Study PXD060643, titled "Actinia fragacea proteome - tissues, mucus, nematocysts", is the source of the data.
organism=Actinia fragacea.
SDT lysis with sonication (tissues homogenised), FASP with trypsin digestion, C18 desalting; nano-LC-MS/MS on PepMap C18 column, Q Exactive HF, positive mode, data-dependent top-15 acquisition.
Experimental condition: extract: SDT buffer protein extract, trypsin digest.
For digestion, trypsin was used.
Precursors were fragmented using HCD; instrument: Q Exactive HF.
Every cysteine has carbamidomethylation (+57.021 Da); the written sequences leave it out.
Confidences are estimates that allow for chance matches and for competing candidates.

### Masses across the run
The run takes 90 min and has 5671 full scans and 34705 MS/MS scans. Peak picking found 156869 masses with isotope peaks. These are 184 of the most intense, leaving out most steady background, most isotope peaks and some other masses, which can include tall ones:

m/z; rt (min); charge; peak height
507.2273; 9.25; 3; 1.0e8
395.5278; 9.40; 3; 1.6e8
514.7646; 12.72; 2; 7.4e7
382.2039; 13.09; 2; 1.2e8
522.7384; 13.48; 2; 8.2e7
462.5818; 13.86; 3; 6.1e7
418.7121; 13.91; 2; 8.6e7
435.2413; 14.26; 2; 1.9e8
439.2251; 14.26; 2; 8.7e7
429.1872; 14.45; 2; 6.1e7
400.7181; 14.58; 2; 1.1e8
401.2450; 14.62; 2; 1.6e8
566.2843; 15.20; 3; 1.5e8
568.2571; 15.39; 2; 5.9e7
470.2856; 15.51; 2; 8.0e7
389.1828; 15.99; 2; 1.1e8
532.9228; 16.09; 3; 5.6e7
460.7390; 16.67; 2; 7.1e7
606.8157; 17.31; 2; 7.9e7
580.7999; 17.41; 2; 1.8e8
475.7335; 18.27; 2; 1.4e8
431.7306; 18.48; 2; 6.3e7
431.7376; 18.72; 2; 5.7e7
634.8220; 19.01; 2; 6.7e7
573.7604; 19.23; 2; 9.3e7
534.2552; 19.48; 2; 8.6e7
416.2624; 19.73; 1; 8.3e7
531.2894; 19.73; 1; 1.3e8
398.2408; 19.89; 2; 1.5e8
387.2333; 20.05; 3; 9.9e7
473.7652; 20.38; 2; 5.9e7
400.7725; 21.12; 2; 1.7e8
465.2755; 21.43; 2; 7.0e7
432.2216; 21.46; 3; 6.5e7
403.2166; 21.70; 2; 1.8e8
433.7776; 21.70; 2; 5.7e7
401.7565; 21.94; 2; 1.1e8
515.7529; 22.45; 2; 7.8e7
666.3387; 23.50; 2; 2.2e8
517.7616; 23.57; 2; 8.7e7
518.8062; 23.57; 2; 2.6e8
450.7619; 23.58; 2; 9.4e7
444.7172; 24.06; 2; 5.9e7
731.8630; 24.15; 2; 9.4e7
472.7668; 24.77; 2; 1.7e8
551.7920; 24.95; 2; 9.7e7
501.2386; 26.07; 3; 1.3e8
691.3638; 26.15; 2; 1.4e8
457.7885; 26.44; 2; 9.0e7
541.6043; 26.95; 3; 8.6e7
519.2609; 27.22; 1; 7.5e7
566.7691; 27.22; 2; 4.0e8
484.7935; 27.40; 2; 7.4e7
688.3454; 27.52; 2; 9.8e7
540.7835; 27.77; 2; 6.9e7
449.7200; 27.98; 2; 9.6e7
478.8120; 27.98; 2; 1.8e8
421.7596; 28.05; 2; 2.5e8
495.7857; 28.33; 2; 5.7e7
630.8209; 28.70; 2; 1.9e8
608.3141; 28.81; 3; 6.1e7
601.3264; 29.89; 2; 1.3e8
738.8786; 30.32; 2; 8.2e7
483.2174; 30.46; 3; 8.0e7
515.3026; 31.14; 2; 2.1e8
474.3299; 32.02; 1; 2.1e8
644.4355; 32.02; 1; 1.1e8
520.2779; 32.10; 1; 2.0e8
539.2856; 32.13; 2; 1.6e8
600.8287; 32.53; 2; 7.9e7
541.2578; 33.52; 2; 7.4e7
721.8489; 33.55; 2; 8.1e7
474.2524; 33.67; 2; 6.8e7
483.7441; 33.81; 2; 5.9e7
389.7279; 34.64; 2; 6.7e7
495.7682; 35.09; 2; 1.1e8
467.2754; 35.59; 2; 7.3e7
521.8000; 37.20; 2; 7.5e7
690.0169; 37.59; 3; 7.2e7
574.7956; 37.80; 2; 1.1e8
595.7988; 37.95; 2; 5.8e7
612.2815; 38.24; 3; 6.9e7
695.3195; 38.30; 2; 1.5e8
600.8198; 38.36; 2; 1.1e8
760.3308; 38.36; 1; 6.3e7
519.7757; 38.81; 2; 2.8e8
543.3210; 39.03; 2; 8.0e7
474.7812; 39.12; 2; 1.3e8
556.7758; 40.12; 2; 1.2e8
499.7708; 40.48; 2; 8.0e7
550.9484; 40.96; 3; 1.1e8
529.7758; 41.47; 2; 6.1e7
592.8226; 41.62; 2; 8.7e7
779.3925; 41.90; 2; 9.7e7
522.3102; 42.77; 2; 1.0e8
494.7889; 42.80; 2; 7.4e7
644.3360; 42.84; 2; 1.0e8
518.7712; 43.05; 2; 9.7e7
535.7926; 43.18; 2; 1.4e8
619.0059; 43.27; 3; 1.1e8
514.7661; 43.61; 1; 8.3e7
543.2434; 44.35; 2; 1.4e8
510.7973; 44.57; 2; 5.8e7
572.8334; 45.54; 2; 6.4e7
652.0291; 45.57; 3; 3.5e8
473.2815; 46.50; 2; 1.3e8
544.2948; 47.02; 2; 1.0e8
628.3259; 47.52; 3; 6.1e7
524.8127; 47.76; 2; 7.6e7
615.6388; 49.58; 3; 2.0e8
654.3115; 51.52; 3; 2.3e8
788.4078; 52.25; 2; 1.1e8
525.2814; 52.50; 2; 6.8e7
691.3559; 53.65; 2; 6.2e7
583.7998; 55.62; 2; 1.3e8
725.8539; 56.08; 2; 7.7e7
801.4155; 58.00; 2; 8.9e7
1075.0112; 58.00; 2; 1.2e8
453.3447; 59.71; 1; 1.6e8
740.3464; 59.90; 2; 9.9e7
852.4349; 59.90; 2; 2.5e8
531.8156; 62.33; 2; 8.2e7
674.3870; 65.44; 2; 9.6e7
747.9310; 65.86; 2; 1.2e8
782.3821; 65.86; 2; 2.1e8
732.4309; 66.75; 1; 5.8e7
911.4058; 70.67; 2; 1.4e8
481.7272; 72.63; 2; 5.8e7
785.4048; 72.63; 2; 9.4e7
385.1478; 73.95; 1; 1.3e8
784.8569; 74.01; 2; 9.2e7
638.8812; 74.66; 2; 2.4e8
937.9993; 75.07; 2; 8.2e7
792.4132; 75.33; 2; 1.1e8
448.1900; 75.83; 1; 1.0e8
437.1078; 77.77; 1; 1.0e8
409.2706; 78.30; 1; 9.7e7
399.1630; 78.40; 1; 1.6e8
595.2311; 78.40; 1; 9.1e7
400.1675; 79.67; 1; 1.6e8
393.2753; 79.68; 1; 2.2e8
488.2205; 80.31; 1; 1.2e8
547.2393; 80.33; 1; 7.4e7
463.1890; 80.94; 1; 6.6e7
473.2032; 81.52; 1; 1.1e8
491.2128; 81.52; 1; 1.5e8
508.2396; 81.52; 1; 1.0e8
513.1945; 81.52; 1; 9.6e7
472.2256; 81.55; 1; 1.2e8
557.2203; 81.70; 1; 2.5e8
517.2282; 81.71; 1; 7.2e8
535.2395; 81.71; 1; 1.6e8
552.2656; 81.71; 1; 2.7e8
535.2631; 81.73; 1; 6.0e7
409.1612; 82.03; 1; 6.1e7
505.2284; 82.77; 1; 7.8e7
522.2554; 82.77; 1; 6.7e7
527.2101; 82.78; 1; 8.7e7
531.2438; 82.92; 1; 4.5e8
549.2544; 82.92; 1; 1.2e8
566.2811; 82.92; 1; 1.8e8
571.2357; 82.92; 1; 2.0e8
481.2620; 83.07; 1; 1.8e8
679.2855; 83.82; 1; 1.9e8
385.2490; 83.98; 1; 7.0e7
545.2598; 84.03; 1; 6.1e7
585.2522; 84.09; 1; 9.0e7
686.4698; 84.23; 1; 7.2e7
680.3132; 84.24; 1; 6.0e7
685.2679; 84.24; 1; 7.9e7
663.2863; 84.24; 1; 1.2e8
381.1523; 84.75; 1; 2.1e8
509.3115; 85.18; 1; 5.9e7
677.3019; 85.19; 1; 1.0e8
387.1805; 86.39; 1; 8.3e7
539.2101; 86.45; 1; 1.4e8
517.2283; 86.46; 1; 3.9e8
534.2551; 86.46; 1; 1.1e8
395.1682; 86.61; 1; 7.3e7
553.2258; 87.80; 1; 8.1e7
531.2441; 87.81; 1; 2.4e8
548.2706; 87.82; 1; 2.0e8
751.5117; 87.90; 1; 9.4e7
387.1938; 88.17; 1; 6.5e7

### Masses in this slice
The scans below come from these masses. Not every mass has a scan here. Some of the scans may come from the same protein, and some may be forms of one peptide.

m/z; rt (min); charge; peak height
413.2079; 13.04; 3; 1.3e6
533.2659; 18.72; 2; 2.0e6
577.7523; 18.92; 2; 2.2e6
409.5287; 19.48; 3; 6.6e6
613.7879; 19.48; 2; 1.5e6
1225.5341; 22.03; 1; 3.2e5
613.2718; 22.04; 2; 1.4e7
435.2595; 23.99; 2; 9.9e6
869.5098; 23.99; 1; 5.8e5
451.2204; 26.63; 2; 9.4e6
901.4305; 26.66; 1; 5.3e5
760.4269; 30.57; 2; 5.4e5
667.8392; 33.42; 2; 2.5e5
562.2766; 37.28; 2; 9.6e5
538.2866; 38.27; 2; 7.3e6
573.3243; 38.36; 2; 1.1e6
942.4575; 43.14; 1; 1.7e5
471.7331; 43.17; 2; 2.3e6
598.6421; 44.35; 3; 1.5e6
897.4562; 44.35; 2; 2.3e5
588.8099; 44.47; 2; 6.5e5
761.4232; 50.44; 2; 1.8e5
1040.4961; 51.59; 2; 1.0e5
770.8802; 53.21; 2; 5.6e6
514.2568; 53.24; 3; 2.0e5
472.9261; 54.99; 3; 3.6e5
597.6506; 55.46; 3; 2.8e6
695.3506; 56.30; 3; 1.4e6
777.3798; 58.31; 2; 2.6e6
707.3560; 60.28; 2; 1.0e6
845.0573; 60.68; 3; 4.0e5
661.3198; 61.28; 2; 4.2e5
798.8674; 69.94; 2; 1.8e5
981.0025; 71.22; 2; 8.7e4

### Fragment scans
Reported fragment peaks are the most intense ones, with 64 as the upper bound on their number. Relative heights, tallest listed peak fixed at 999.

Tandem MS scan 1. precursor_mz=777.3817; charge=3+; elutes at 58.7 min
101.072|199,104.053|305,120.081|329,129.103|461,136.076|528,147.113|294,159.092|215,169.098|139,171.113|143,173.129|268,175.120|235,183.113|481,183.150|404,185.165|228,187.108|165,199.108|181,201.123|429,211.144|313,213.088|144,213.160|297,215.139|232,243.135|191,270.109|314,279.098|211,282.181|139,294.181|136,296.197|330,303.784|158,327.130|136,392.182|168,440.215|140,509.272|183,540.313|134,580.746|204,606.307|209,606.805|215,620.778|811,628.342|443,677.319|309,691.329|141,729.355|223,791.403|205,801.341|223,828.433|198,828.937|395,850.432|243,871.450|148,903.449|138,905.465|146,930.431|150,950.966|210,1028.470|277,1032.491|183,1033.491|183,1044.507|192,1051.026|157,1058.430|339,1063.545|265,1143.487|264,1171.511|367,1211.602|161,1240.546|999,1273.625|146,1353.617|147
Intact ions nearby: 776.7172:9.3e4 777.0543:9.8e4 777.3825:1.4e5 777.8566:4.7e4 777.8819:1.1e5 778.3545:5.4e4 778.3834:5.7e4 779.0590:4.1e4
Fragment ions: 175.12 = y1+ +R, 903.45 = y7+, 1032.49 = y8+ +E, 828.94 = y14++, 950.97 = y16++ +DE, 1051.03 = y18++ +TV, 101.07 = imm. Q, 104.05 = imm. M, 1033.49 = y8+ iso1
Putative IDs:
- MPTVDEPLATQ(deam)LEDVEKQER with an M+1 precursor - 0.55
- DYLETVQKQCKSVQSEIM(ox)K - 0.10
Protein: Microtubule-actin cross-linking factor 1-like (LOC116304392, A0A6P8IUX8, Actinia tenebrosa), if the peptide is right

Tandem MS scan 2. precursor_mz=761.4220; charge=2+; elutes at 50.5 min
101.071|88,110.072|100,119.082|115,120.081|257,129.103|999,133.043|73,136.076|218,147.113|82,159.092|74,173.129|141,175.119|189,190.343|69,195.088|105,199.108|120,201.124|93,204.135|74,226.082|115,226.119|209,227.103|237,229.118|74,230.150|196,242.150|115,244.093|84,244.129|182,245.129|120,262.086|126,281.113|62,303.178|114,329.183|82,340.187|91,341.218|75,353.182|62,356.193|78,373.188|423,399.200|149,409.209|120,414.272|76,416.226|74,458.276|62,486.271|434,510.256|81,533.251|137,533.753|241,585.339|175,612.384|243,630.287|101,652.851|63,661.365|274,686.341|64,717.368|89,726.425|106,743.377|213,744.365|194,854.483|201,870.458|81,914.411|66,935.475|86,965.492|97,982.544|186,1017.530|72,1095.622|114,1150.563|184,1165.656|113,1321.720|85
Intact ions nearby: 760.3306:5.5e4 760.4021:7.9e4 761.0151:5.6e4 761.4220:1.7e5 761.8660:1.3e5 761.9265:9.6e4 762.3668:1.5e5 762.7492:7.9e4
Fragment ions: 175.12 = y1+ +R, 303.18 = y2+ +Q, 612.38 = y5+ +PLV, 726.43 = y6+ +N, 854.48 = y7+ +Q, 982.54 = y8+ +Q, 1095.62 = y9+ +L, 1321.72 = y11+ +PE, 661.37 = y11++, 201.12 = b2+ +SL, 652.85 = y11-NH3++, 409.21 = b4-H2O+, 173.13 = a2+, 340.19 = internal LPE, 341.22 = internal LVQ, 101.07 = imm. Q
Putative IDs:
- SLPELQQNPLVQR - 0.99
Protein: Calcineurin subunit B type 1 (LOC116295216, A0A6P8HR40, Actinia tenebrosa)

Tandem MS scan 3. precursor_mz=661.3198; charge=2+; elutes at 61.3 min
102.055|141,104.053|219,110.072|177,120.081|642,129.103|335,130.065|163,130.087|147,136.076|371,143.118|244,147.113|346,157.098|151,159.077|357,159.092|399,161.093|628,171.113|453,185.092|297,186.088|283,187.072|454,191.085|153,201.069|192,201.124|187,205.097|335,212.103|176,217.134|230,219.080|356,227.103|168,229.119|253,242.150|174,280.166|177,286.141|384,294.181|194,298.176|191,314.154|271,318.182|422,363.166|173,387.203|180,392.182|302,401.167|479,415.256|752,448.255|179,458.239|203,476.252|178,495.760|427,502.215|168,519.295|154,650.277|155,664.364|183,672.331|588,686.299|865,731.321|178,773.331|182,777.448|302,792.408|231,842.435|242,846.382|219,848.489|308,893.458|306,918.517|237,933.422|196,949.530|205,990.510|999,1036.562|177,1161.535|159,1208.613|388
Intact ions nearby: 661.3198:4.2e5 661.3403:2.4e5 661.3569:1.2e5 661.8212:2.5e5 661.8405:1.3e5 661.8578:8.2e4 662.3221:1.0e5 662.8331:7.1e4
Fragment ions: none made
Putative IDs: unidentified

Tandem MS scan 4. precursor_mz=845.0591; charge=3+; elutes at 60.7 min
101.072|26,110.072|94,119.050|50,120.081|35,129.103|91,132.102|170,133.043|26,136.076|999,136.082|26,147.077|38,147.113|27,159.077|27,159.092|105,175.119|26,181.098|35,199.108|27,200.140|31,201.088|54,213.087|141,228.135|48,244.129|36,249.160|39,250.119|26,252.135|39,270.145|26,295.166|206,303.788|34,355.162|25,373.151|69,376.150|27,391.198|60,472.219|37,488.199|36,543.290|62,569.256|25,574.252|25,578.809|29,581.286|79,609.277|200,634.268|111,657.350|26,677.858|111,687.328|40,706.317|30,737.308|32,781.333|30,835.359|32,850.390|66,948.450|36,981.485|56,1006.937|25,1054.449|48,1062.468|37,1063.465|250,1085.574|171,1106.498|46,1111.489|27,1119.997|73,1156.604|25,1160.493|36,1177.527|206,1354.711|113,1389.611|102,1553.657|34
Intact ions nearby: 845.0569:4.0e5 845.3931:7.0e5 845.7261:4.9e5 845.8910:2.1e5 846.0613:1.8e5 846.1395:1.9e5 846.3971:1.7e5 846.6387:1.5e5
Fragment ions: 132.10 = y1+ +L, 295.17 = y2+ +Y, 981.49 = y8+, 373.15 = b3+ +GEW, 472.22 = b4+ +V, 609.28 = b5+ +H, 706.32 = b6+ +P, 835.36 = b7+ +E, 948.45 = b8+ +I, 1063.47 = b9+ +D, 1177.53 = b10+ +N, 1389.61 = b12+ +PD, 1120.00 = b19++, 1160.49 = b10-NH3+, 1054.45 = b18-H2O++, 1111.49 = b19-NH3++, 159.08 = a2+, 581.29 = a5+, 200.14 = internal NL-CO, 213.09 = internal PD, 228.14 = internal NL, 244.13 = internal DK, 376.15 = internal PDY, 391.20 = internal NLY, 569.26 = internal PEIDN, 110.07 = imm. H, 136.08 = imm. Y, 159.09 = imm. W
Putative IDs:
- GEWVHPEIDNPDYSEDKNLYL - 0.99
Protein: Calreticulin (LOC116307343, A0A6P8J0L6, Actinia tenebrosa)

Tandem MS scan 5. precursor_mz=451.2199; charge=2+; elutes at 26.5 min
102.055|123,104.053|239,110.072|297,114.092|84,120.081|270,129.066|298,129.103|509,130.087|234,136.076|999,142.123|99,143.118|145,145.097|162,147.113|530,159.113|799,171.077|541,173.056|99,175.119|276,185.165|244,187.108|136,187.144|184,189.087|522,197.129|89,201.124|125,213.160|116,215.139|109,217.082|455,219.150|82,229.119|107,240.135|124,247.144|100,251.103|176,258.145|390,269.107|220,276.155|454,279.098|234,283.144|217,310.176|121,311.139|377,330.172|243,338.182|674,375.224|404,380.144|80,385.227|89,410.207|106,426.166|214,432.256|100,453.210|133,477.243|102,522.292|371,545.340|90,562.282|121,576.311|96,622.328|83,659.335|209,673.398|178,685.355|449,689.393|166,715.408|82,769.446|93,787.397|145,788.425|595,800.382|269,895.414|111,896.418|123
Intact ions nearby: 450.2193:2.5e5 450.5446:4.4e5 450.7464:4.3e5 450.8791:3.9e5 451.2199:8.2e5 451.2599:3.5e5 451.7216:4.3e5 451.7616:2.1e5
Fragment ions: 147.11 = y1+ +K, 276.16 = y2+ +E, 375.22 = y3+ +V, 522.29 = y4+ +F, 685.36 = y5+ +Y, 800.38 = y6+ +D, 217.08 = b2+ +TD, 380.14 = b3+ +Y, 129.10 = y1-H2O+, 130.09 = y1-NH3+, 258.15 = y2-H2O+, 189.09 = a2+, 410.21 = internal YFV, 426.17 = internal DYF, 102.06 = imm. E, 120.08 = imm. F, 136.08 = imm. Y
Putative IDs:
- TDYFVEK - 0.99
Protein: Calreticulin (LOC116307343, A0A6P8J0L6, Actinia tenebrosa)

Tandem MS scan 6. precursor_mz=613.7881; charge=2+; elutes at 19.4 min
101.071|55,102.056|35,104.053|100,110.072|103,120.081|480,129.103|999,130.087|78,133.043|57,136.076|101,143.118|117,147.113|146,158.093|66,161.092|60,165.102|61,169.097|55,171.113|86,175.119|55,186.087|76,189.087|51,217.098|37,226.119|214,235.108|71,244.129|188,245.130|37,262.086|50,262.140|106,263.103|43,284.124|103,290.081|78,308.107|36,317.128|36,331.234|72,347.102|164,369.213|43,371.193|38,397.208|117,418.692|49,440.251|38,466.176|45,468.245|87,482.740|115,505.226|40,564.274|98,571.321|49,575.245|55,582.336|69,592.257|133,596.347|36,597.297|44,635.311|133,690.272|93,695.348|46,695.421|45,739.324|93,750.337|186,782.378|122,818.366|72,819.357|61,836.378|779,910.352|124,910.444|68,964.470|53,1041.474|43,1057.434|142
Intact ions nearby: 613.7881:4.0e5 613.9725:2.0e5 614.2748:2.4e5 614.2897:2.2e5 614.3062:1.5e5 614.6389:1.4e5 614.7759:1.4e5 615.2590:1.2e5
Fragment ions: 147.11 = y1+ +K, 262.14 = y2+ +D, 505.23 = y4+ +NE, 592.26 = y5+ +S, 739.32 = y6+ +F, 418.69 = y7++ +P, 964.47 = y8+ +K, 482.74 = y8++, 263.10 = b2+ +FD, 635.31 = b5+ +KPF, 129.10 = y1-H2O+, 130.09 = y1-NH3+, 244.13 = y2-H2O+, 818.37 = y7-H2O+, 819.36 = b7-NH3+, 235.11 = a2+, 575.25 = internal PFSNE, 690.27 = internal PFSNED, 102.06 = imm. E, 120.08 = imm. F
Putative IDs:
- FDKPFSNEDK - 0.99
Protein: Calreticulin (LOC116307343, A0A6P8J0L6, Actinia tenebrosa)

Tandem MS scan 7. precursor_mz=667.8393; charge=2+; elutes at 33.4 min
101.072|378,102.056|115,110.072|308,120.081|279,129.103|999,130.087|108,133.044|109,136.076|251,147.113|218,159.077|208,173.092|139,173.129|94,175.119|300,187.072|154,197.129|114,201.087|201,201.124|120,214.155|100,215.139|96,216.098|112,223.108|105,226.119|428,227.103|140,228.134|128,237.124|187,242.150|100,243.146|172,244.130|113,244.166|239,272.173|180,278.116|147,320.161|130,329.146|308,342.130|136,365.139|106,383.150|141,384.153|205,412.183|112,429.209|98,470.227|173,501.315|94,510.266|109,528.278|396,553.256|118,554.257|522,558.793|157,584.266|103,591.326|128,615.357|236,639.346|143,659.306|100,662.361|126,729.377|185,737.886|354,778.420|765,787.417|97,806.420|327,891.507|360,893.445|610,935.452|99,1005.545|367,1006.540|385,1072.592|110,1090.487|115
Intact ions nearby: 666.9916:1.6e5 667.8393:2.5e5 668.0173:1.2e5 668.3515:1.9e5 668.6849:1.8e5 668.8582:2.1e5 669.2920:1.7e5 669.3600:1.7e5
Fragment ions: 175.12 = y1+ +R, 272.17 = y2+ +P, 591.33 = y5+ +FTA, 662.36 = y6+ +A, 806.42 = y8+ +GS, 893.45 = y9+ +S, 1006.54 = y10+ +L, 201.09 = b2+ +AE, 329.15 = b3+ +Q, 558.79 = y11-H2O++, 173.09 = a2+, 216.10 = internal GSA, 320.16 = internal AFT, 101.07 = imm. Q, 102.06 = imm. E, 120.08 = imm. F
Putative IDs:
- AEQLSGSAFTAPR - 0.99
Protein: Homogentisate 1,2-dioxygenase (LOC116303950, A0A6P8IQS8, Actinia tenebrosa)

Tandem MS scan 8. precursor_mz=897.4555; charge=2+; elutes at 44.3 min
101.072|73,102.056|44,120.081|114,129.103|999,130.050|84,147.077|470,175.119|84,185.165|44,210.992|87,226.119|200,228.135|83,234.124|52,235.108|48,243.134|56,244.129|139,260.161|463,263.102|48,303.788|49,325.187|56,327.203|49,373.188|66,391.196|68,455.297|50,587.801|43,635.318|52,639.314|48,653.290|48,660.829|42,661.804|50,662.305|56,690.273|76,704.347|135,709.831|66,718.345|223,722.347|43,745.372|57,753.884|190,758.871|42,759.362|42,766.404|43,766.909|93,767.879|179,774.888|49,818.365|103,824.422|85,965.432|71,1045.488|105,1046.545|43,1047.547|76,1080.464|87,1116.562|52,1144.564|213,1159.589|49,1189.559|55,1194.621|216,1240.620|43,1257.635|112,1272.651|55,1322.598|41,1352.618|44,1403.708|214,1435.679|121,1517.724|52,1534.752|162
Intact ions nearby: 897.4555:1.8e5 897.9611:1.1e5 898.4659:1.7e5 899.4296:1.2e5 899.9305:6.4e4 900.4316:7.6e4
Compared with scan 6, this peptide measures about 567.33 Da heavier. The peaks in common include that scan's b2+ and b5+. Shifted by that mass, divided by the ion's charge: that scan's y5+ to 1159.59 (y10+ here), y8++ to 766.40 (y13++ here).
Fragment ions: 147.08 = y1+ +Q, 260.16 = y2+ +I, 1159.59 = y10+, 1403.71 = y12+ +PF, 766.40 = y13++ +K, 263.10 = b2+ +FD, 391.20 = b3+ +K, 635.32 = b5+ +PF, 722.35 = b6+ +S, 965.43 = b8+ +NE, 1080.46 = b9+ +D, 1322.60 = b11+ +KN, 661.80 = b11++, 1435.68 = b12+ +L, 718.35 = b12++, 1534.75 = b13+ +V, 767.88 = b13++, 824.42 = b14++ +I, 130.05 = y1-NH3+, 243.13 = y2-NH3+, 373.19 = b3-H2O+, 704.35 = b6-H2O+, 653.29 = b11-NH3++, 709.83 = b12-NH3++, 1517.72 = b13-NH3+, 758.87 = b13-H2O++, 759.36 = b13-NH3++, 235.11 = a2+, 228.14 = internal NL, 244.13 = internal DK, 327.20 = internal NLV, 455.30 = internal KNLV, 690.27 = internal PFSNED, 101.07 = imm. Q, 102.06 = imm. E, 120.08 = imm. F, 662.31 = b11++ iso1
Putative IDs:
- FDKPFSNEDKNLVIQ - 0.99
Protein: Calreticulin (LOC116307343, A0A6P8J0L6, Actinia tenebrosa)

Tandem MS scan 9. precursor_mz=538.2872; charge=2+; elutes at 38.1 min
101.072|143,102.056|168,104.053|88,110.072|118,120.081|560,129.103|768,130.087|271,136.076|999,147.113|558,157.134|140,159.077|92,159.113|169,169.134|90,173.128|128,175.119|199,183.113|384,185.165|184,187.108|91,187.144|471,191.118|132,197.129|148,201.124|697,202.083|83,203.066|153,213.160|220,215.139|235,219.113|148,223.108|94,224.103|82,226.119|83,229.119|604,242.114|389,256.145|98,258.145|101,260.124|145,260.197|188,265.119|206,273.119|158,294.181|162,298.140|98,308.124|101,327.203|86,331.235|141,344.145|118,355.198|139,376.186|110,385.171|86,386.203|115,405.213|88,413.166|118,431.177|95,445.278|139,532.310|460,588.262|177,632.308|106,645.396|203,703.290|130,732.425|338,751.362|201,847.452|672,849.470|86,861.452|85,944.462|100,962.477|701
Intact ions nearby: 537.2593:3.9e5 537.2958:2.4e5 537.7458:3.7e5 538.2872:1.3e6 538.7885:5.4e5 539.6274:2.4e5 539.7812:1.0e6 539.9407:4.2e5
Fragment ions: 147.11 = y1+ +K, 260.20 = y2+ +L, 331.24 = y3+ +A, 445.28 = y4+ +N, 532.31 = y5+ +S, 645.40 = y6+ +L, 732.43 = y7+ +S, 847.45 = y8+ +D, 962.48 = y9+ +D, 229.12 = b2+ +LD, 344.15 = b3+ +D, 431.18 = b4+ +S, 129.10 = y1-H2O+, 130.09 = y1-NH3+, 258.15 = y5-NH3++, 944.46 = y9-H2O+, 413.17 = b4-H2O+, 201.12 = a2+, 273.12 = internal SNA, 386.20 = internal LSNA
Putative IDs:
- LDDSLSNALK - 0.99
Protein: Uncharacterized protein LOC116307656 (LOC116307656, A0A6P8J2K8, Actinia tenebrosa)

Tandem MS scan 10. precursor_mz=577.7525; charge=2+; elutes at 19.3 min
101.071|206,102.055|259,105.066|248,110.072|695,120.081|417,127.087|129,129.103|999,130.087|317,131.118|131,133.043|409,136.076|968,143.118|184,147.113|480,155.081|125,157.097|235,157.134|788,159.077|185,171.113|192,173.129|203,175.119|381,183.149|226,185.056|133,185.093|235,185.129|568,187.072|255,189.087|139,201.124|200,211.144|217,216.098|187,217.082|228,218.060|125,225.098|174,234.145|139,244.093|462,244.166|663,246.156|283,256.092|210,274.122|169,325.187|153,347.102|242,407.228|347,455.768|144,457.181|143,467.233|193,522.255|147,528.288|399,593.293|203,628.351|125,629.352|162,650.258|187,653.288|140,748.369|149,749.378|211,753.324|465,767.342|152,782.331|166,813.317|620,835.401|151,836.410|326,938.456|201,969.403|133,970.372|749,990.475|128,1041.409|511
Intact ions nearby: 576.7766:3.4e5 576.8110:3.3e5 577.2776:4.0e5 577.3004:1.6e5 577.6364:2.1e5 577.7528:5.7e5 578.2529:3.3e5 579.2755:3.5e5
Fragment ions: 147.11 = y1+ +K, 244.17 = y2+ +P, 407.23 = y3+ +Y, 522.26 = y4+ +D, 593.29 = y5+ +A, 753.32 = y6+ +C, 457.18 = y7++ +C, 970.37 = y8+ +G, 1041.41 = y9+ +A, 185.13 = b2+ +IA, 129.10 = y1-H2O+, 130.09 = y1-NH3+, 157.13 = a2+, 347.10 = internal CAD, 133.04 = imm. C(cam), 136.08 = imm. Y
Putative IDs:
- IAGCCADYPK - 0.99
Protein: Uncharacterized protein LOC116307656 (LOC116307656, A0A6P8J2K8, Actinia tenebrosa)

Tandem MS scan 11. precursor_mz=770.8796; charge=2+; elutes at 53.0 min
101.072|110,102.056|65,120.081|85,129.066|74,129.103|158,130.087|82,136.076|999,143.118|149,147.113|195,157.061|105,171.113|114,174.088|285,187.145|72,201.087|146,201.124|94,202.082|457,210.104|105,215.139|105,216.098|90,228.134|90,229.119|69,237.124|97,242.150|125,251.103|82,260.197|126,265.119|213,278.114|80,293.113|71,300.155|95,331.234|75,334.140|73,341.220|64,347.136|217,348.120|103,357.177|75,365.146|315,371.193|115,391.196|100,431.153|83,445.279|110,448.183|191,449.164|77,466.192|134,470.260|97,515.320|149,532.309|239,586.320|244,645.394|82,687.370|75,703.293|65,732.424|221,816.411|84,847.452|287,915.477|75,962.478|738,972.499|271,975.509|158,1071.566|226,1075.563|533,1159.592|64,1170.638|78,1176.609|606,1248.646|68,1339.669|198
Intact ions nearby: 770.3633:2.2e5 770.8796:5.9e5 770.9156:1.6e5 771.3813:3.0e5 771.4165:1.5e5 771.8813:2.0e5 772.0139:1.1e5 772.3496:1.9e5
Against scan 9, the neutral mass is about 465.18 Da heavier. Recurring here: scan 9's y2+, y3+, y4+, y5+, y6+, y7+, y8+ and y9+.
Fragment ions: 147.11 = y1+ +K, 260.20 = y2+ +L, 331.23 = y3+ +A, 445.28 = y4+ +N, 532.31 = y5+ +S, 645.39 = y6+ +L, 732.42 = y7+ +S, 847.45 = y8+ +D, 962.48 = y9+ +D, 1075.56 = y10+ +L, 1176.61 = y11+ +T, 1339.67 = y12+ +Y, 202.08 = b2+ +NS, 365.15 = b3+ +Y, 466.19 = b4+ +T, 129.10 = y1-H2O+, 130.09 = y1-NH3+, 1159.59 = y11-NH3+, 347.14 = b3-H2O+, 348.12 = b3-NH3+, 448.18 = b4-H2O+, 449.16 = b4-NH3+, 174.09 = a2+, 187.15 = internal TL-CO, 201.12 = internal SL, 215.14 = internal TL, 229.12 = internal LD, 237.12 = internal YT-CO, 251.10 = internal SY, 265.12 = internal YT, 136.08 = imm. Y
Putative IDs:
- NSYTLDDSLSNALK - 0.99
Protein: Uncharacterized protein LOC116307656 (LOC116307656, A0A6P8J2K8, Actinia tenebrosa)

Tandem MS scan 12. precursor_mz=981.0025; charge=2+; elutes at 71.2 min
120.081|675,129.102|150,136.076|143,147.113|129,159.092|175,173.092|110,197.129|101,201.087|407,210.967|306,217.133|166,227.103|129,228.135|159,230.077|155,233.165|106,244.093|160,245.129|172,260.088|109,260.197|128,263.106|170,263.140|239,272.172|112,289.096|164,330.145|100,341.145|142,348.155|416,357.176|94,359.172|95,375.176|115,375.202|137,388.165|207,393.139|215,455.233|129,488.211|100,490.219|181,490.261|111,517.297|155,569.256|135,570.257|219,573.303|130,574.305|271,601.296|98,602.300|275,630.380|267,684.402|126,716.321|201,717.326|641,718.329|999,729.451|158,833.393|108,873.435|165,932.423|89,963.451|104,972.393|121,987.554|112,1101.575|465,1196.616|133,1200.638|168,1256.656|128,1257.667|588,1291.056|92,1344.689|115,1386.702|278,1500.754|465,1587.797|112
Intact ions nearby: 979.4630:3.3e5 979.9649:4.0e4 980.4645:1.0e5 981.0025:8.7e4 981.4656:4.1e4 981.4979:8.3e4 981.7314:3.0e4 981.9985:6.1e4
Fragment ions: 147.11 = y1+ +K, 260.20 = y2+ +L, 517.30 = y4+ +QE, 630.38 = y5+ +L, 729.45 = y6+ +V, 1101.58 = y9+ +DEQ, 1200.64 = y10+ +V, 1257.67 = y11+ +G, 1386.70 = y12+ +E, 1500.75 = y13+ +N, 201.09 = b2+ +EA, 348.16 = b3+ +F, 129.10 = y1-H2O+, 330.15 = b3-H2O+, 173.09 = a2+, 357.18 = internal LNE, 375.20 = internal FLN, 120.08 = imm. F
Putative IDs:
- EAFLNEGVDEQVLQELK - 0.99
Protein: Transcription initiation factor IIA subunit 1-like (LOC116301317, A0A6P8IHQ7, Actinia tenebrosa)

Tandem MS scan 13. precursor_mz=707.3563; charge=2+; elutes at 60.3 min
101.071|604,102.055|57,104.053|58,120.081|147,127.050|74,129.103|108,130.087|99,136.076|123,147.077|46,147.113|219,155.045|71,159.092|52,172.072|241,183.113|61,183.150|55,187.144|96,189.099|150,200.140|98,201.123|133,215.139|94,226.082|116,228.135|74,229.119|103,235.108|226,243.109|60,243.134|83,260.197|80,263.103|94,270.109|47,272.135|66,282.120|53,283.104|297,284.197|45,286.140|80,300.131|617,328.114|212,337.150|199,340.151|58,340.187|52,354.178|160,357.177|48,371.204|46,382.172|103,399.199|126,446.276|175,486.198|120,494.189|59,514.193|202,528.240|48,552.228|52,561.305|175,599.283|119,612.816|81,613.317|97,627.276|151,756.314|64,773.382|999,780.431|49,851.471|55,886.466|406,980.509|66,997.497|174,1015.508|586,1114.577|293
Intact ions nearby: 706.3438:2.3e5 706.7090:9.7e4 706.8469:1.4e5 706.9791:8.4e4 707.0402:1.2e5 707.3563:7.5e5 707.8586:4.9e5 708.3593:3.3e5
Fragment ions: 147.11 = y1+ +K, 260.20 = y2+ +L, 446.28 = y3+ +W, 561.31 = y4+ +D, 773.38 = y6+ +PD, 886.47 = y7+ +L, 1015.51 = y8+ +E, 1114.58 = y9+ +V, 172.07 = b2+ +GN, 300.13 = b3+ +Q, 399.20 = b4+ +V, 528.24 = b5+ +E, 129.10 = y1-H2O+, 130.09 = y1-NH3+, 997.50 = y8-H2O+, 612.82 = y10-H2O++, 155.05 = b2-NH3+, 282.12 = b3-H2O+, 283.10 = b3-NH3+, 382.17 = b4-NH3+, 272.14 = a3+, 371.20 = a4+, 200.14 = internal QV-CO, 201.12 = internal VE-CO, 215.14 = internal EL-CO, 228.14 = internal QV, 229.12 = internal VE, 243.11 = internal NQ, 243.13 = internal EL, 328.11 = internal PDD, 340.19 = internal ELP, 357.18 = internal QVE, 514.19 = internal PDDW, 627.28 = internal PDDWL, 101.07 = imm. Q, 102.06 = imm. E, 159.09 = imm. W, 613.32 = y10-H2O++ iso1
Putative IDs:
- GNQVELPDDWLK - 0.99
Protein: Alpha-1,4 glucan phosphorylase (LOC116296092, A0A6P8HU41, Actinia tenebrosa)

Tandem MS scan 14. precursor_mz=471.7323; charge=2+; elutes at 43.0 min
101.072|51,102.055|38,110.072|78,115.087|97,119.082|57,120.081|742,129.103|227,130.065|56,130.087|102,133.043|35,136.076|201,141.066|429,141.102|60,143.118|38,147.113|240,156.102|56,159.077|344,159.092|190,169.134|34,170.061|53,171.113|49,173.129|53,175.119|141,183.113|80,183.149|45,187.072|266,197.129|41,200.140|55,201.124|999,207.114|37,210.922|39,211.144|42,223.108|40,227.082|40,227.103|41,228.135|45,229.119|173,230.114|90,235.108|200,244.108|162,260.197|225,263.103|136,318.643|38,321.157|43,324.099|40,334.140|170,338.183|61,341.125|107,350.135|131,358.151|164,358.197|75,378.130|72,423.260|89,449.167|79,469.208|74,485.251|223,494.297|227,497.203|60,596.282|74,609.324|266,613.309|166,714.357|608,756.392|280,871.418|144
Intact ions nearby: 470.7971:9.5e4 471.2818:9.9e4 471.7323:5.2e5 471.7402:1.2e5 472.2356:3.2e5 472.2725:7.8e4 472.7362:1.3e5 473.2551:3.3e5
Fragment ions: 147.11 = y1+ +K, 260.20 = y2+ +L, 423.26 = y3+ +Y, 494.30 = y4+ +A, 609.32 = y5+ +D, 756.39 = y6+ +F, 871.42 = y7+ +D, 187.07 = b2+ +AD, 334.14 = b3+ +F, 449.17 = b4+ +D, 129.10 = y1-H2O+, 130.09 = y1-NH3+, 159.08 = a2+, 350.14 = internal DAY, 378.13 = internal DFD, 497.20 = internal FDAY, 120.08 = imm. F, 136.08 = imm. Y
Putative IDs:
- ADFDAYLK - 0.99
Protein: Alpha-1,4 glucan phosphorylase (LOC116296092, A0A6P8HU41, Actinia tenebrosa)

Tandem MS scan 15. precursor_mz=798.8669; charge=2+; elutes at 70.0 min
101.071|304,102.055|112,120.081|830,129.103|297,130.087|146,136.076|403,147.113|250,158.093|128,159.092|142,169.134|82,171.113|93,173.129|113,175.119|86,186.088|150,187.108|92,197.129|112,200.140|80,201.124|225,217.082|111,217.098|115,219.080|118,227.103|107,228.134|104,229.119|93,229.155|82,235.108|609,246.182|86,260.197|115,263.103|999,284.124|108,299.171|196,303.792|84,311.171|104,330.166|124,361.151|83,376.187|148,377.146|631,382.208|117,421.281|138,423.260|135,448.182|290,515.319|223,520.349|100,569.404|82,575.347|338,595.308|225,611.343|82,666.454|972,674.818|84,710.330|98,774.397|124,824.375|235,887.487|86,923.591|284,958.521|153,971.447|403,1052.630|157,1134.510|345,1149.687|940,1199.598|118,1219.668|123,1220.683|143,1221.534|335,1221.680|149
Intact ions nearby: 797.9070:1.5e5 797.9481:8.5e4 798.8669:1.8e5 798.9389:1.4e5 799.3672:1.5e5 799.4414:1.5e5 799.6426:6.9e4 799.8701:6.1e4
Fragment ions: 147.11 = y1+ +K, 260.20 = y2+ +I, 423.26 = y3+ +Y, 595.31 = y5+ +GD, 710.33 = y6+ +D, 824.38 = y7+ +N, 971.45 = y8+ +F, 1134.51 = y9+ +Y, 1221.53 = y10+ +S, 263.10 = b2+ +FD, 376.19 = b3+ +L, 129.10 = y1-H2O+, 130.09 = y1-NH3+, 235.11 = a2+, 377.15 = internal FND, 120.08 = imm. F, 136.08 = imm. Y
Putative IDs:
- FDLSYFNDGDYIK - 0.99
Protein: Alpha-1,4 glucan phosphorylase (LOC116296092, A0A6P8HU41, Actinia tenebrosa)

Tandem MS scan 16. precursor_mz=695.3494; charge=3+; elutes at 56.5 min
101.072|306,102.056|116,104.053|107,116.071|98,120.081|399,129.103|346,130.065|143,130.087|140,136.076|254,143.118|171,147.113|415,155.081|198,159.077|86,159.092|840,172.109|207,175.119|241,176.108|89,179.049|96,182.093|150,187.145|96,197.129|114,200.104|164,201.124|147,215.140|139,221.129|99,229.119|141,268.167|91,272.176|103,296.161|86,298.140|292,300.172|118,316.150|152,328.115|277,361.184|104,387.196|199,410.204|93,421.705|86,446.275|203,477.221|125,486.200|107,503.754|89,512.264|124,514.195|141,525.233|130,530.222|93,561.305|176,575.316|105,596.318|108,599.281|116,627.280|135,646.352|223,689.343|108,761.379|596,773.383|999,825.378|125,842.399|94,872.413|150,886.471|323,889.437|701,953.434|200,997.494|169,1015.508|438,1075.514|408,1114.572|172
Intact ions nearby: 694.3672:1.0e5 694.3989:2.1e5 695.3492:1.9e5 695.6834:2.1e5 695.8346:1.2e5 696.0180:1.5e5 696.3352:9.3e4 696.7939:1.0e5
Against scan 13, the neutral mass is about 670.33 Da heavier. Recurring here: that scan's y1+, y3+, y4+, y6+, y7+, y8+ and y9+. Moved by the same mass: that scan's b2+ to 842.40 (b8+ here).
Fragment ions: 147.11 = y1+ +K, 446.28 = y3+ +WL, 561.31 = y4+ +D, 773.38 = y6+ +PD, 387.20 = y6++, 886.47 = y7+ +L, 1015.51 = y8+ +E, 1114.57 = y9+ +V, 200.10 = b2+ +QA, 842.40 = b8+, 421.71 = b8++, 129.10 = y1-H2O+, 130.09 = y1-NH3+, 997.49 = y8-H2O+, 182.09 = b2-H2O+, 296.16 = b3-NH3+, 410.20 = b4-H2O+, 525.23 = b5-H2O+, 825.38 = b8-NH3+, 953.43 = b9-NH3+, 477.22 = b9-NH3++, 101.07 = a1+, 172.11 = a2+, 689.34 = p-H2O+++, 201.12 = internal ID-CO, 229.12 = internal ID, 272.18 = internal WL-CO, 300.17 = internal WL, 328.12 = internal PDD, 514.20 = internal PDDW, 530.22 = internal DDWL, 627.28 = internal PDDWL, 102.06 = imm. E, 159.09 = imm. W
Putative IDs:
- QAIDDKGNQVELPDDWLK - 0.99
Protein: Alpha-1,4 glucan phosphorylase (LOC116296092, A0A6P8HU41, Actinia tenebrosa)

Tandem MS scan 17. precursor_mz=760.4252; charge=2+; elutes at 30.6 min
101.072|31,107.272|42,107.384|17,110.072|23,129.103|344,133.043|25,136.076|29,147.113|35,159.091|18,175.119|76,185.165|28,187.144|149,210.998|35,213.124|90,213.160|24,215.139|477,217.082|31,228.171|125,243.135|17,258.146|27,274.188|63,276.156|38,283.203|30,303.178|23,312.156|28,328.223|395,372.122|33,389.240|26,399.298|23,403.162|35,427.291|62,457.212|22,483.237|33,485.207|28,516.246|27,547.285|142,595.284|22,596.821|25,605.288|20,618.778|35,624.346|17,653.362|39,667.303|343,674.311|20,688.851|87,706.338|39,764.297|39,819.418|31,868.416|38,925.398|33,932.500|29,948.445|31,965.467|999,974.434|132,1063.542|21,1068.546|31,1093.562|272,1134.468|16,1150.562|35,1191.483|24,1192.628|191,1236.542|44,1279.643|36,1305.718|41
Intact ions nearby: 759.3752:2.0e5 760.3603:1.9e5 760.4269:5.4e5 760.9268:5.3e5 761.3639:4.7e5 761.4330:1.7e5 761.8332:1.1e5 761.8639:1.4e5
Fragment ions: 175.12 = y1+ +R, 274.19 = y2+ +V, 868.42 = y7+, 965.47 = y8+ +P, 483.24 = y8++, 1093.56 = y9+ +K, 547.29 = y9++, 1192.63 = y10+ +V, 596.82 = y10++, 1305.72 = y11+ +I, 653.36 = y11++, 215.14 = b2+ +TL, 328.22 = b3+ +I, 427.29 = b4+ +V, 948.45 = y8-NH3+, 187.14 = a2+, 399.30 = a4+, 185.17 = internal IV-CO, 213.16 = internal IV, 228.17 = internal VK, 136.08 = imm. Y
Putative IDs:
- TLIVKPSNTYEVR - 0.99
Protein: Calreticulin (LOC116307343, A0A6P8J0L6, Actinia tenebrosa)

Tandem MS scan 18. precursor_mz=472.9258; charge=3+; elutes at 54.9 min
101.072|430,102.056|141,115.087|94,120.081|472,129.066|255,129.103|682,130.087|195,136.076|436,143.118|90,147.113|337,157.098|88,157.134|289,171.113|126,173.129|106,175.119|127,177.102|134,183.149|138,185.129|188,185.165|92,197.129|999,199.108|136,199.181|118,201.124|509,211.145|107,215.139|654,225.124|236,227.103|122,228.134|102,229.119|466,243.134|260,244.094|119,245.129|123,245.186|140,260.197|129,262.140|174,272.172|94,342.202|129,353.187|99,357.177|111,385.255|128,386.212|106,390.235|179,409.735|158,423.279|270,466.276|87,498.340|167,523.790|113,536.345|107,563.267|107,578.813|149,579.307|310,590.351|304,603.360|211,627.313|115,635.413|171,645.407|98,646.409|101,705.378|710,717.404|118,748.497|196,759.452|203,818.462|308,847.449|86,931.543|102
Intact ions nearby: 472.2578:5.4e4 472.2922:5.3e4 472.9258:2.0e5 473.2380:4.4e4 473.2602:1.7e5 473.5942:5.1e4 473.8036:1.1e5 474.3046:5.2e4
Fragment ions: 147.11 = y1+ +K, 262.14 = y2+ +D, 390.24 = y3+ +K, 590.35 = y5+ +SL, 705.38 = y6+ +D, 818.46 = y7+ +I, 409.74 = y7++, 931.54 = y8+ +L, 466.28 = y8++, 523.79 = y9++ +D, 243.13 = b2+ +EI, 129.10 = y1-H2O+, 130.09 = y1-NH3+, 578.81 = y10-H2O++, 579.31 = y10-NH3++, 225.12 = b2-H2O+, 627.31 = b11-NH3++, 102.06 = a1+, 215.14 = a2+, 342.20 = internal DLI, 357.18 = internal IQD, 101.07 = imm. Q
Putative IDs:
- EIQDLIDSLKDK - 0.99
Protein: Microtubule-actin cross-linking factor 1-like (LOC116304392, A0A6P8IUX8, Actinia tenebrosa)

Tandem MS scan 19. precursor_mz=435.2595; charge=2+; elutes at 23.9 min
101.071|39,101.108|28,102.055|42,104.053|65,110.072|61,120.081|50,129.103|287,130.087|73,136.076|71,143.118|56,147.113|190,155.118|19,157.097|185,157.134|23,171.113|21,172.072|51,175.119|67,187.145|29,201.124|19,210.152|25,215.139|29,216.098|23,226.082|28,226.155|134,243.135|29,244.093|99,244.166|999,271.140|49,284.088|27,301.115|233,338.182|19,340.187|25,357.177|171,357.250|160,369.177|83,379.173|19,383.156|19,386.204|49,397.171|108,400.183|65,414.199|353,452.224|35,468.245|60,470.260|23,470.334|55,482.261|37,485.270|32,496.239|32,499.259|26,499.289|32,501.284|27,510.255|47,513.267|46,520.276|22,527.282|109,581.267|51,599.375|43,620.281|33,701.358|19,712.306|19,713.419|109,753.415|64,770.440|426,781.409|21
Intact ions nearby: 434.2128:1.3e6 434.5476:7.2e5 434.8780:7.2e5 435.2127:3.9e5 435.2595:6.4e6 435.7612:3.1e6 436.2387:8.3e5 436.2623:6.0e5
Fragment ions: 147.11 = y1+ +K, 244.17 = y2+ +P, 357.25 = y3+ +I, 470.33 = y4+ +I, 599.38 = y5+ +E, 713.42 = y6+ +N, 770.44 = y7+ +G, 157.10 = b2+ +VG, 271.14 = b3+ +N, 400.18 = b4+ +E, 513.27 = b5+ +I, 130.09 = y1-NH3+, 226.16 = y2-H2O+, 753.42 = y7-NH3+, 383.16 = b4-NH3+, 496.24 = b5-NH3+, 129.10 = a2+, 485.27 = a5+, 172.07 = internal GN, 215.14 = internal EI-CO, 216.10 = internal NE-CO, 226.08 = internal NE-H2O, 243.14 = internal EI, 244.09 = internal NE, 301.12 = internal GNE, 357.18 = internal NEI, 414.20 = internal GNEI, 470.26 = internal NEII, 101.11 = imm. K, 102.06 = imm. E
Putative IDs:
- VGNEIIPK - 0.99
Protein: Uncharacterized protein LOC116307656 (LOC116307656, A0A6P8J2K8, Actinia tenebrosa)

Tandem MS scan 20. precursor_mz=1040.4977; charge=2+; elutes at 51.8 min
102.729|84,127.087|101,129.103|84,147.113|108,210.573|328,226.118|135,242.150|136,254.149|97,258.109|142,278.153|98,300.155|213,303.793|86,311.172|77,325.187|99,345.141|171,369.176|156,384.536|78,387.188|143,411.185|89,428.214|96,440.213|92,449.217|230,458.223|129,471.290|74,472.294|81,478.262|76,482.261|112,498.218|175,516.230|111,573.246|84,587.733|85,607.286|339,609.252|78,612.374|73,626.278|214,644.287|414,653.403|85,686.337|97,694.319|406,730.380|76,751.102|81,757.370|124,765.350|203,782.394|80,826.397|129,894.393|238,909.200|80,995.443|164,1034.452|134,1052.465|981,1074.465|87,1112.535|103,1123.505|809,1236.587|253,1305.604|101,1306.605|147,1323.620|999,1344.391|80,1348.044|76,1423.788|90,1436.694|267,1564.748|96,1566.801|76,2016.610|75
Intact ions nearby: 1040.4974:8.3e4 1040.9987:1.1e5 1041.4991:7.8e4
Fragment ions: 147.11 = y1+ +K, 278.15 = y2+ +M, 449.22 = y4+ +GN, 607.29 = y6+ +GT, 694.32 = y7+ +S, 765.35 = y8+ +A, 894.39 = y9+ +E, 995.44 = y10+ +T, 1052.47 = y11+ +G, 1123.51 = y12+ +A, 1236.59 = y13+ +L, 1323.62 = y14+ +S, 1436.69 = y15+ +I, 1564.75 = y16+ +Q, 300.16 = b3+ +ADL, 387.19 = b4+ +S, 516.23 = b5+ +E, 644.29 = b6+ +Q, 757.37 = b7+ +I, 129.10 = y1-H2O+, 1034.45 = y11-H2O+, 1305.60 = y14-H2O+, 1306.61 = y14-NH3+, 369.18 = b4-H2O+, 626.28 = b6-H2O+, 826.40 = b8-H2O+, 242.15 = internal QI, 258.11 = internal EQ, 345.14 = internal SEQ, 458.22 = internal LSEQ
Putative IDs:
- ADLSEQISLAGTEASGTGNMK - 0.99
Protein: Alpha-1,4 glucan phosphorylase (LOC116296092, A0A6P8HU41, Actinia tenebrosa)

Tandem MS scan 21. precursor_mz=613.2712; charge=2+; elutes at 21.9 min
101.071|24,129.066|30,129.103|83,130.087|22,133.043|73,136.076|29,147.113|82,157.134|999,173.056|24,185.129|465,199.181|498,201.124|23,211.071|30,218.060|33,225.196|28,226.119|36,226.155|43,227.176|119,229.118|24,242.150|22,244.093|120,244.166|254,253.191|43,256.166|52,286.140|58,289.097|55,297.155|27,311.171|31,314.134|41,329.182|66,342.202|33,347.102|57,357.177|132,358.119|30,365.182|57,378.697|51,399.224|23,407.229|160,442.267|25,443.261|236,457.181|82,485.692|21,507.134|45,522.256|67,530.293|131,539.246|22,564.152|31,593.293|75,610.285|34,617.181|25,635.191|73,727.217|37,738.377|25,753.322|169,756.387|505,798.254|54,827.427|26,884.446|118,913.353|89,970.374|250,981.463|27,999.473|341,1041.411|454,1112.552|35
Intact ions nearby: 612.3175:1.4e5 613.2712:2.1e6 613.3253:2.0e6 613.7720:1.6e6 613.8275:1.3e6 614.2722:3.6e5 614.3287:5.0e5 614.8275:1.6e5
Against scan 10, this peptide measures about 71.04 Da heavier. Shared peaks include that scan's y2+, y3+, y4+, y5+, y6+, y7++, y8+ and y9+. Moved by the same mass: that scan's b2+ to 256.17 (b3+ here).
Fragment ions: 147.11 = y1+ +K, 244.17 = y2+ +P, 407.23 = y3+ +Y, 522.26 = y4+ +D, 593.29 = y5+ +A, 753.32 = y6+ +C, 913.35 = y7+ +C, 457.18 = y7++, 970.37 = y8+ +G, 485.69 = y8++, 1041.41 = y9+ +A, 185.13 = b2+ +AI, 256.17 = b3+ +A, 129.10 = y1-H2O+, 130.09 = y1-NH3+, 226.16 = y2-H2O+, 157.13 = a2+, 101.07 = internal AG-CO, 129.07 = internal AG, 218.06 = internal GC, 242.15 = internal IAG, 289.10 = internal AGC, 347.10 = internal CAD, 507.13 = internal CCAD, 133.04 = imm. C(cam), 136.08 = imm. Y
Putative IDs:
- AIAGCCADYPK - 0.99
Protein: Uncharacterized protein LOC116307656 (LOC116307656, A0A6P8J2K8, Actinia tenebrosa)

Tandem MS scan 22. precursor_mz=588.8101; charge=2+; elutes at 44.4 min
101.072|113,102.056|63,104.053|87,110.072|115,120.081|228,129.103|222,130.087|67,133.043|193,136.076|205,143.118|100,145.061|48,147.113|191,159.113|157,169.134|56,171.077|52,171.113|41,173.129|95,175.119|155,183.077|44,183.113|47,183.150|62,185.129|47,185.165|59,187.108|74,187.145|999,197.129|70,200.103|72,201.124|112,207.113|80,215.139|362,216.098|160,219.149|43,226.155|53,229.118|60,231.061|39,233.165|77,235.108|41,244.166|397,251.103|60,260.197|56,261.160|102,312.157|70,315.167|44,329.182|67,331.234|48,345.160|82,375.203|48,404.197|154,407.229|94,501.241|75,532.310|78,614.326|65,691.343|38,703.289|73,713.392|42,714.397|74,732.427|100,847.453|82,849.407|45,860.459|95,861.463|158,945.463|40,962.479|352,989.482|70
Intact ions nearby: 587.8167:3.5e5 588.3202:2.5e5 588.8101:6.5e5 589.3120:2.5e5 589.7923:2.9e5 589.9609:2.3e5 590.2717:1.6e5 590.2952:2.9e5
Against scan 9, the neutral mass is about 101.05 Da heavier. Recurring here: that scan's y1+, y2+, y3+, y5+, y7+, y8+ and y9+.
Fragment ions: 147.11 = y1+ +K, 260.20 = y2+ +L, 331.23 = y3+ +A, 532.31 = y5+ +SN, 732.43 = y7+ +SL, 847.45 = y8+ +D, 962.48 = y9+ +D, 215.14 = b2+ +TL, 129.10 = y1-H2O+, 130.09 = y1-NH3+, 945.46 = y9-NH3+, 197.13 = b2-H2O+, 312.16 = b3-H2O+, 187.15 = a2+, 315.17 = internal LSN
Putative IDs:
- TLDDSLSNALK - 0.99
Protein: Uncharacterized protein LOC116307656 (LOC116307656, A0A6P8J2K8, Actinia tenebrosa)

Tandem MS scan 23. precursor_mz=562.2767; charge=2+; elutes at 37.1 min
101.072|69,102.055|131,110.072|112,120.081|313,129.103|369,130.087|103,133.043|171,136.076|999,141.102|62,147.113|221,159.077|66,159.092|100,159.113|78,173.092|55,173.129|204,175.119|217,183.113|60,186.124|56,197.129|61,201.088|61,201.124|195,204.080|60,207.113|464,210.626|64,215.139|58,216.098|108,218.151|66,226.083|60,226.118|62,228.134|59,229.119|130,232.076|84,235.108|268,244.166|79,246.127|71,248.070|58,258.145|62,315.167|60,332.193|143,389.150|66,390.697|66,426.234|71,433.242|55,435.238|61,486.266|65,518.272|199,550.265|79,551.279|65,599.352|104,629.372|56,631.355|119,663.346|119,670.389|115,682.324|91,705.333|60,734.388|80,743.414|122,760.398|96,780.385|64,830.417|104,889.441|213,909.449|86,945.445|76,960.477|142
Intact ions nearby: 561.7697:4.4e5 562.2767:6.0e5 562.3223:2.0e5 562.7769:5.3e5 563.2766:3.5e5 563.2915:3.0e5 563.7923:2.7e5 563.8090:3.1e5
Fragment ions: 147.11 = y1+ +K, 218.15 = y2+ +A, 332.19 = y3+ +N, 518.27 = y4+ +W, 631.36 = y5+ +I, 760.40 = y6+ +E, 889.44 = y7+ +E, 960.48 = y8+ +A, 235.11 = b2+ +YA, 129.10 = y1-H2O+, 130.09 = y1-NH3+, 201.12 = y2-NH3+, 315.17 = y3-NH3+, 207.11 = a2+, 173.09 = internal AE-CO, 201.09 = internal AE, 102.06 = imm. E, 136.08 = imm. Y, 159.09 = imm. W
Putative IDs:
- YAEEIWNAK - 0.99
Protein: Alpha-1,4 glucan phosphorylase (LOC116296092, A0A6P8HU41, Actinia tenebrosa)

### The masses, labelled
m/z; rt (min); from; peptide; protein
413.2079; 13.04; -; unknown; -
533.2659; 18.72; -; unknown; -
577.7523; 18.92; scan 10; IAGCCADYPK; Uncharacterized protein LOC116307656 (A0A6P8J2K8)
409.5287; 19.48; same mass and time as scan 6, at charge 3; FDKPFSNEDK; Calreticulin (A0A6P8J0L6)
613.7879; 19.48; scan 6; FDKPFSNEDK; Calreticulin (A0A6P8J0L6)
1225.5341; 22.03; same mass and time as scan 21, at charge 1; AIAGCCADYPK; Uncharacterized protein LOC116307656 (A0A6P8J2K8)
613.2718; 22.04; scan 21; AIAGCCADYPK; Uncharacterized protein LOC116307656 (A0A6P8J2K8)
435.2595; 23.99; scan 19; VGNEIIPK; Uncharacterized protein LOC116307656 (A0A6P8J2K8)
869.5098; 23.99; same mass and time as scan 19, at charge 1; VGNEIIPK; Uncharacterized protein LOC116307656 (A0A6P8J2K8)
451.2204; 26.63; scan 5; TDYFVEK; Calreticulin (A0A6P8J0L6)
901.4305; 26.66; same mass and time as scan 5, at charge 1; TDYFVEK; Calreticulin (A0A6P8J0L6)
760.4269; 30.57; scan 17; TLIVKPSNTYEVR; Calreticulin (A0A6P8J0L6)
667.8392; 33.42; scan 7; AEQLSGSAFTAPR; Homogentisate 1,2-dioxygenase (A0A6P8IQS8)
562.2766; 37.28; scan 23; YAEEIWNAK; Alpha-1,4 glucan phosphorylase (A0A6P8HU41)
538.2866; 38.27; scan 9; LDDSLSNALK; Uncharacterized protein LOC116307656 (A0A6P8J2K8)
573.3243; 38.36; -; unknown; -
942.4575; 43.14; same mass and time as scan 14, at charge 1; ADFDAYLK; Alpha-1,4 glucan phosphorylase (A0A6P8HU41)
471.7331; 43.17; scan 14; ADFDAYLK; Alpha-1,4 glucan phosphorylase (A0A6P8HU41)
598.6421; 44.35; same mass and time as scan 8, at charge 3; FDKPFSNEDKNLVIQ; Calreticulin (A0A6P8J0L6)
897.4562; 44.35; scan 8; FDKPFSNEDKNLVIQ; Calreticulin (A0A6P8J0L6)
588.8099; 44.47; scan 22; TLDDSLSNALK; Uncharacterized protein LOC116307656 (A0A6P8J2K8)
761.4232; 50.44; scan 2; SLPELQQNPLVQR; Calcineurin subunit B type 1 (A0A6P8HR40)
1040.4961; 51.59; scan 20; ADLSEQISLAGTEASGTGNMK; Alpha-1,4 glucan phosphorylase (A0A6P8HU41)
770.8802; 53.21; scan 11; NSYTLDDSLSNALK; Uncharacterized protein LOC116307656 (A0A6P8J2K8)
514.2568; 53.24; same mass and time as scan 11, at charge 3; NSYTLDDSLSNALK; Uncharacterized protein LOC116307656 (A0A6P8J2K8)
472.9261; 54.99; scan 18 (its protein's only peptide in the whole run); EIQDLIDSLKDK; Microtubule-actin cross-linking factor 1-like (A0A6P8IUX8) (rests on one peptide)
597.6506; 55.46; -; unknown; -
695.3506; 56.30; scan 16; QAIDDKGNQVELPDDWLK; Alpha-1,4 glucan phosphorylase (A0A6P8HU41)
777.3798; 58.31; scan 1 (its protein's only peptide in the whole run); MPTVDEPLATQ(deam)LEDVEKQER with an M+1 precursor (uncertain); Microtubule-actin cross-linking factor 1-like (A0A6P8IUX8), if the peptide is right (rests on one peptide)
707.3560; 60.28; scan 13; GNQVELPDDWLK; Alpha-1,4 glucan phosphorylase (A0A6P8HU41)
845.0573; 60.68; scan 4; GEWVHPEIDNPDYSEDKNLYL; Calreticulin (A0A6P8J0L6)
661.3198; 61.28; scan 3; unknown; -
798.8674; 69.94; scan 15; FDLSYFNDGDYIK; Alpha-1,4 glucan phosphorylase (A0A6P8HU41)
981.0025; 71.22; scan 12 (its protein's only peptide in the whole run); EAFLNEGVDEQVLQELK; Transcription initiation factor IIA subunit 1-like (A0A6P8IHQ7) (rests on one peptide)

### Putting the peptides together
- Scans 4, 5, 6, 8 and 17: 5 peptides of Calreticulin (LOC116307343, A0A6P8J0L6, Actinia tenebrosa). These scans cover residues 18-24, 79-93, 172-184 and 286-306 of its 439 residues.
- Scans 9, 10, 11, 19, 21 and 22: 6 peptides of Uncharacterized protein LOC116307656 (LOC116307656, A0A6P8J2K8, Actinia tenebrosa). These scans cover residues 107-114, 128-138 and 277-290 of its 351 residues.
- Scans 13, 14, 15, 16, 20 and 23: 6 peptides of Alpha-1,4 glucan phosphorylase (LOC116296092, A0A6P8HU41, Actinia tenebrosa). These scans cover residues 170-187, 256-268, 664-684, 779-786 and 824-832 of its 845 residues.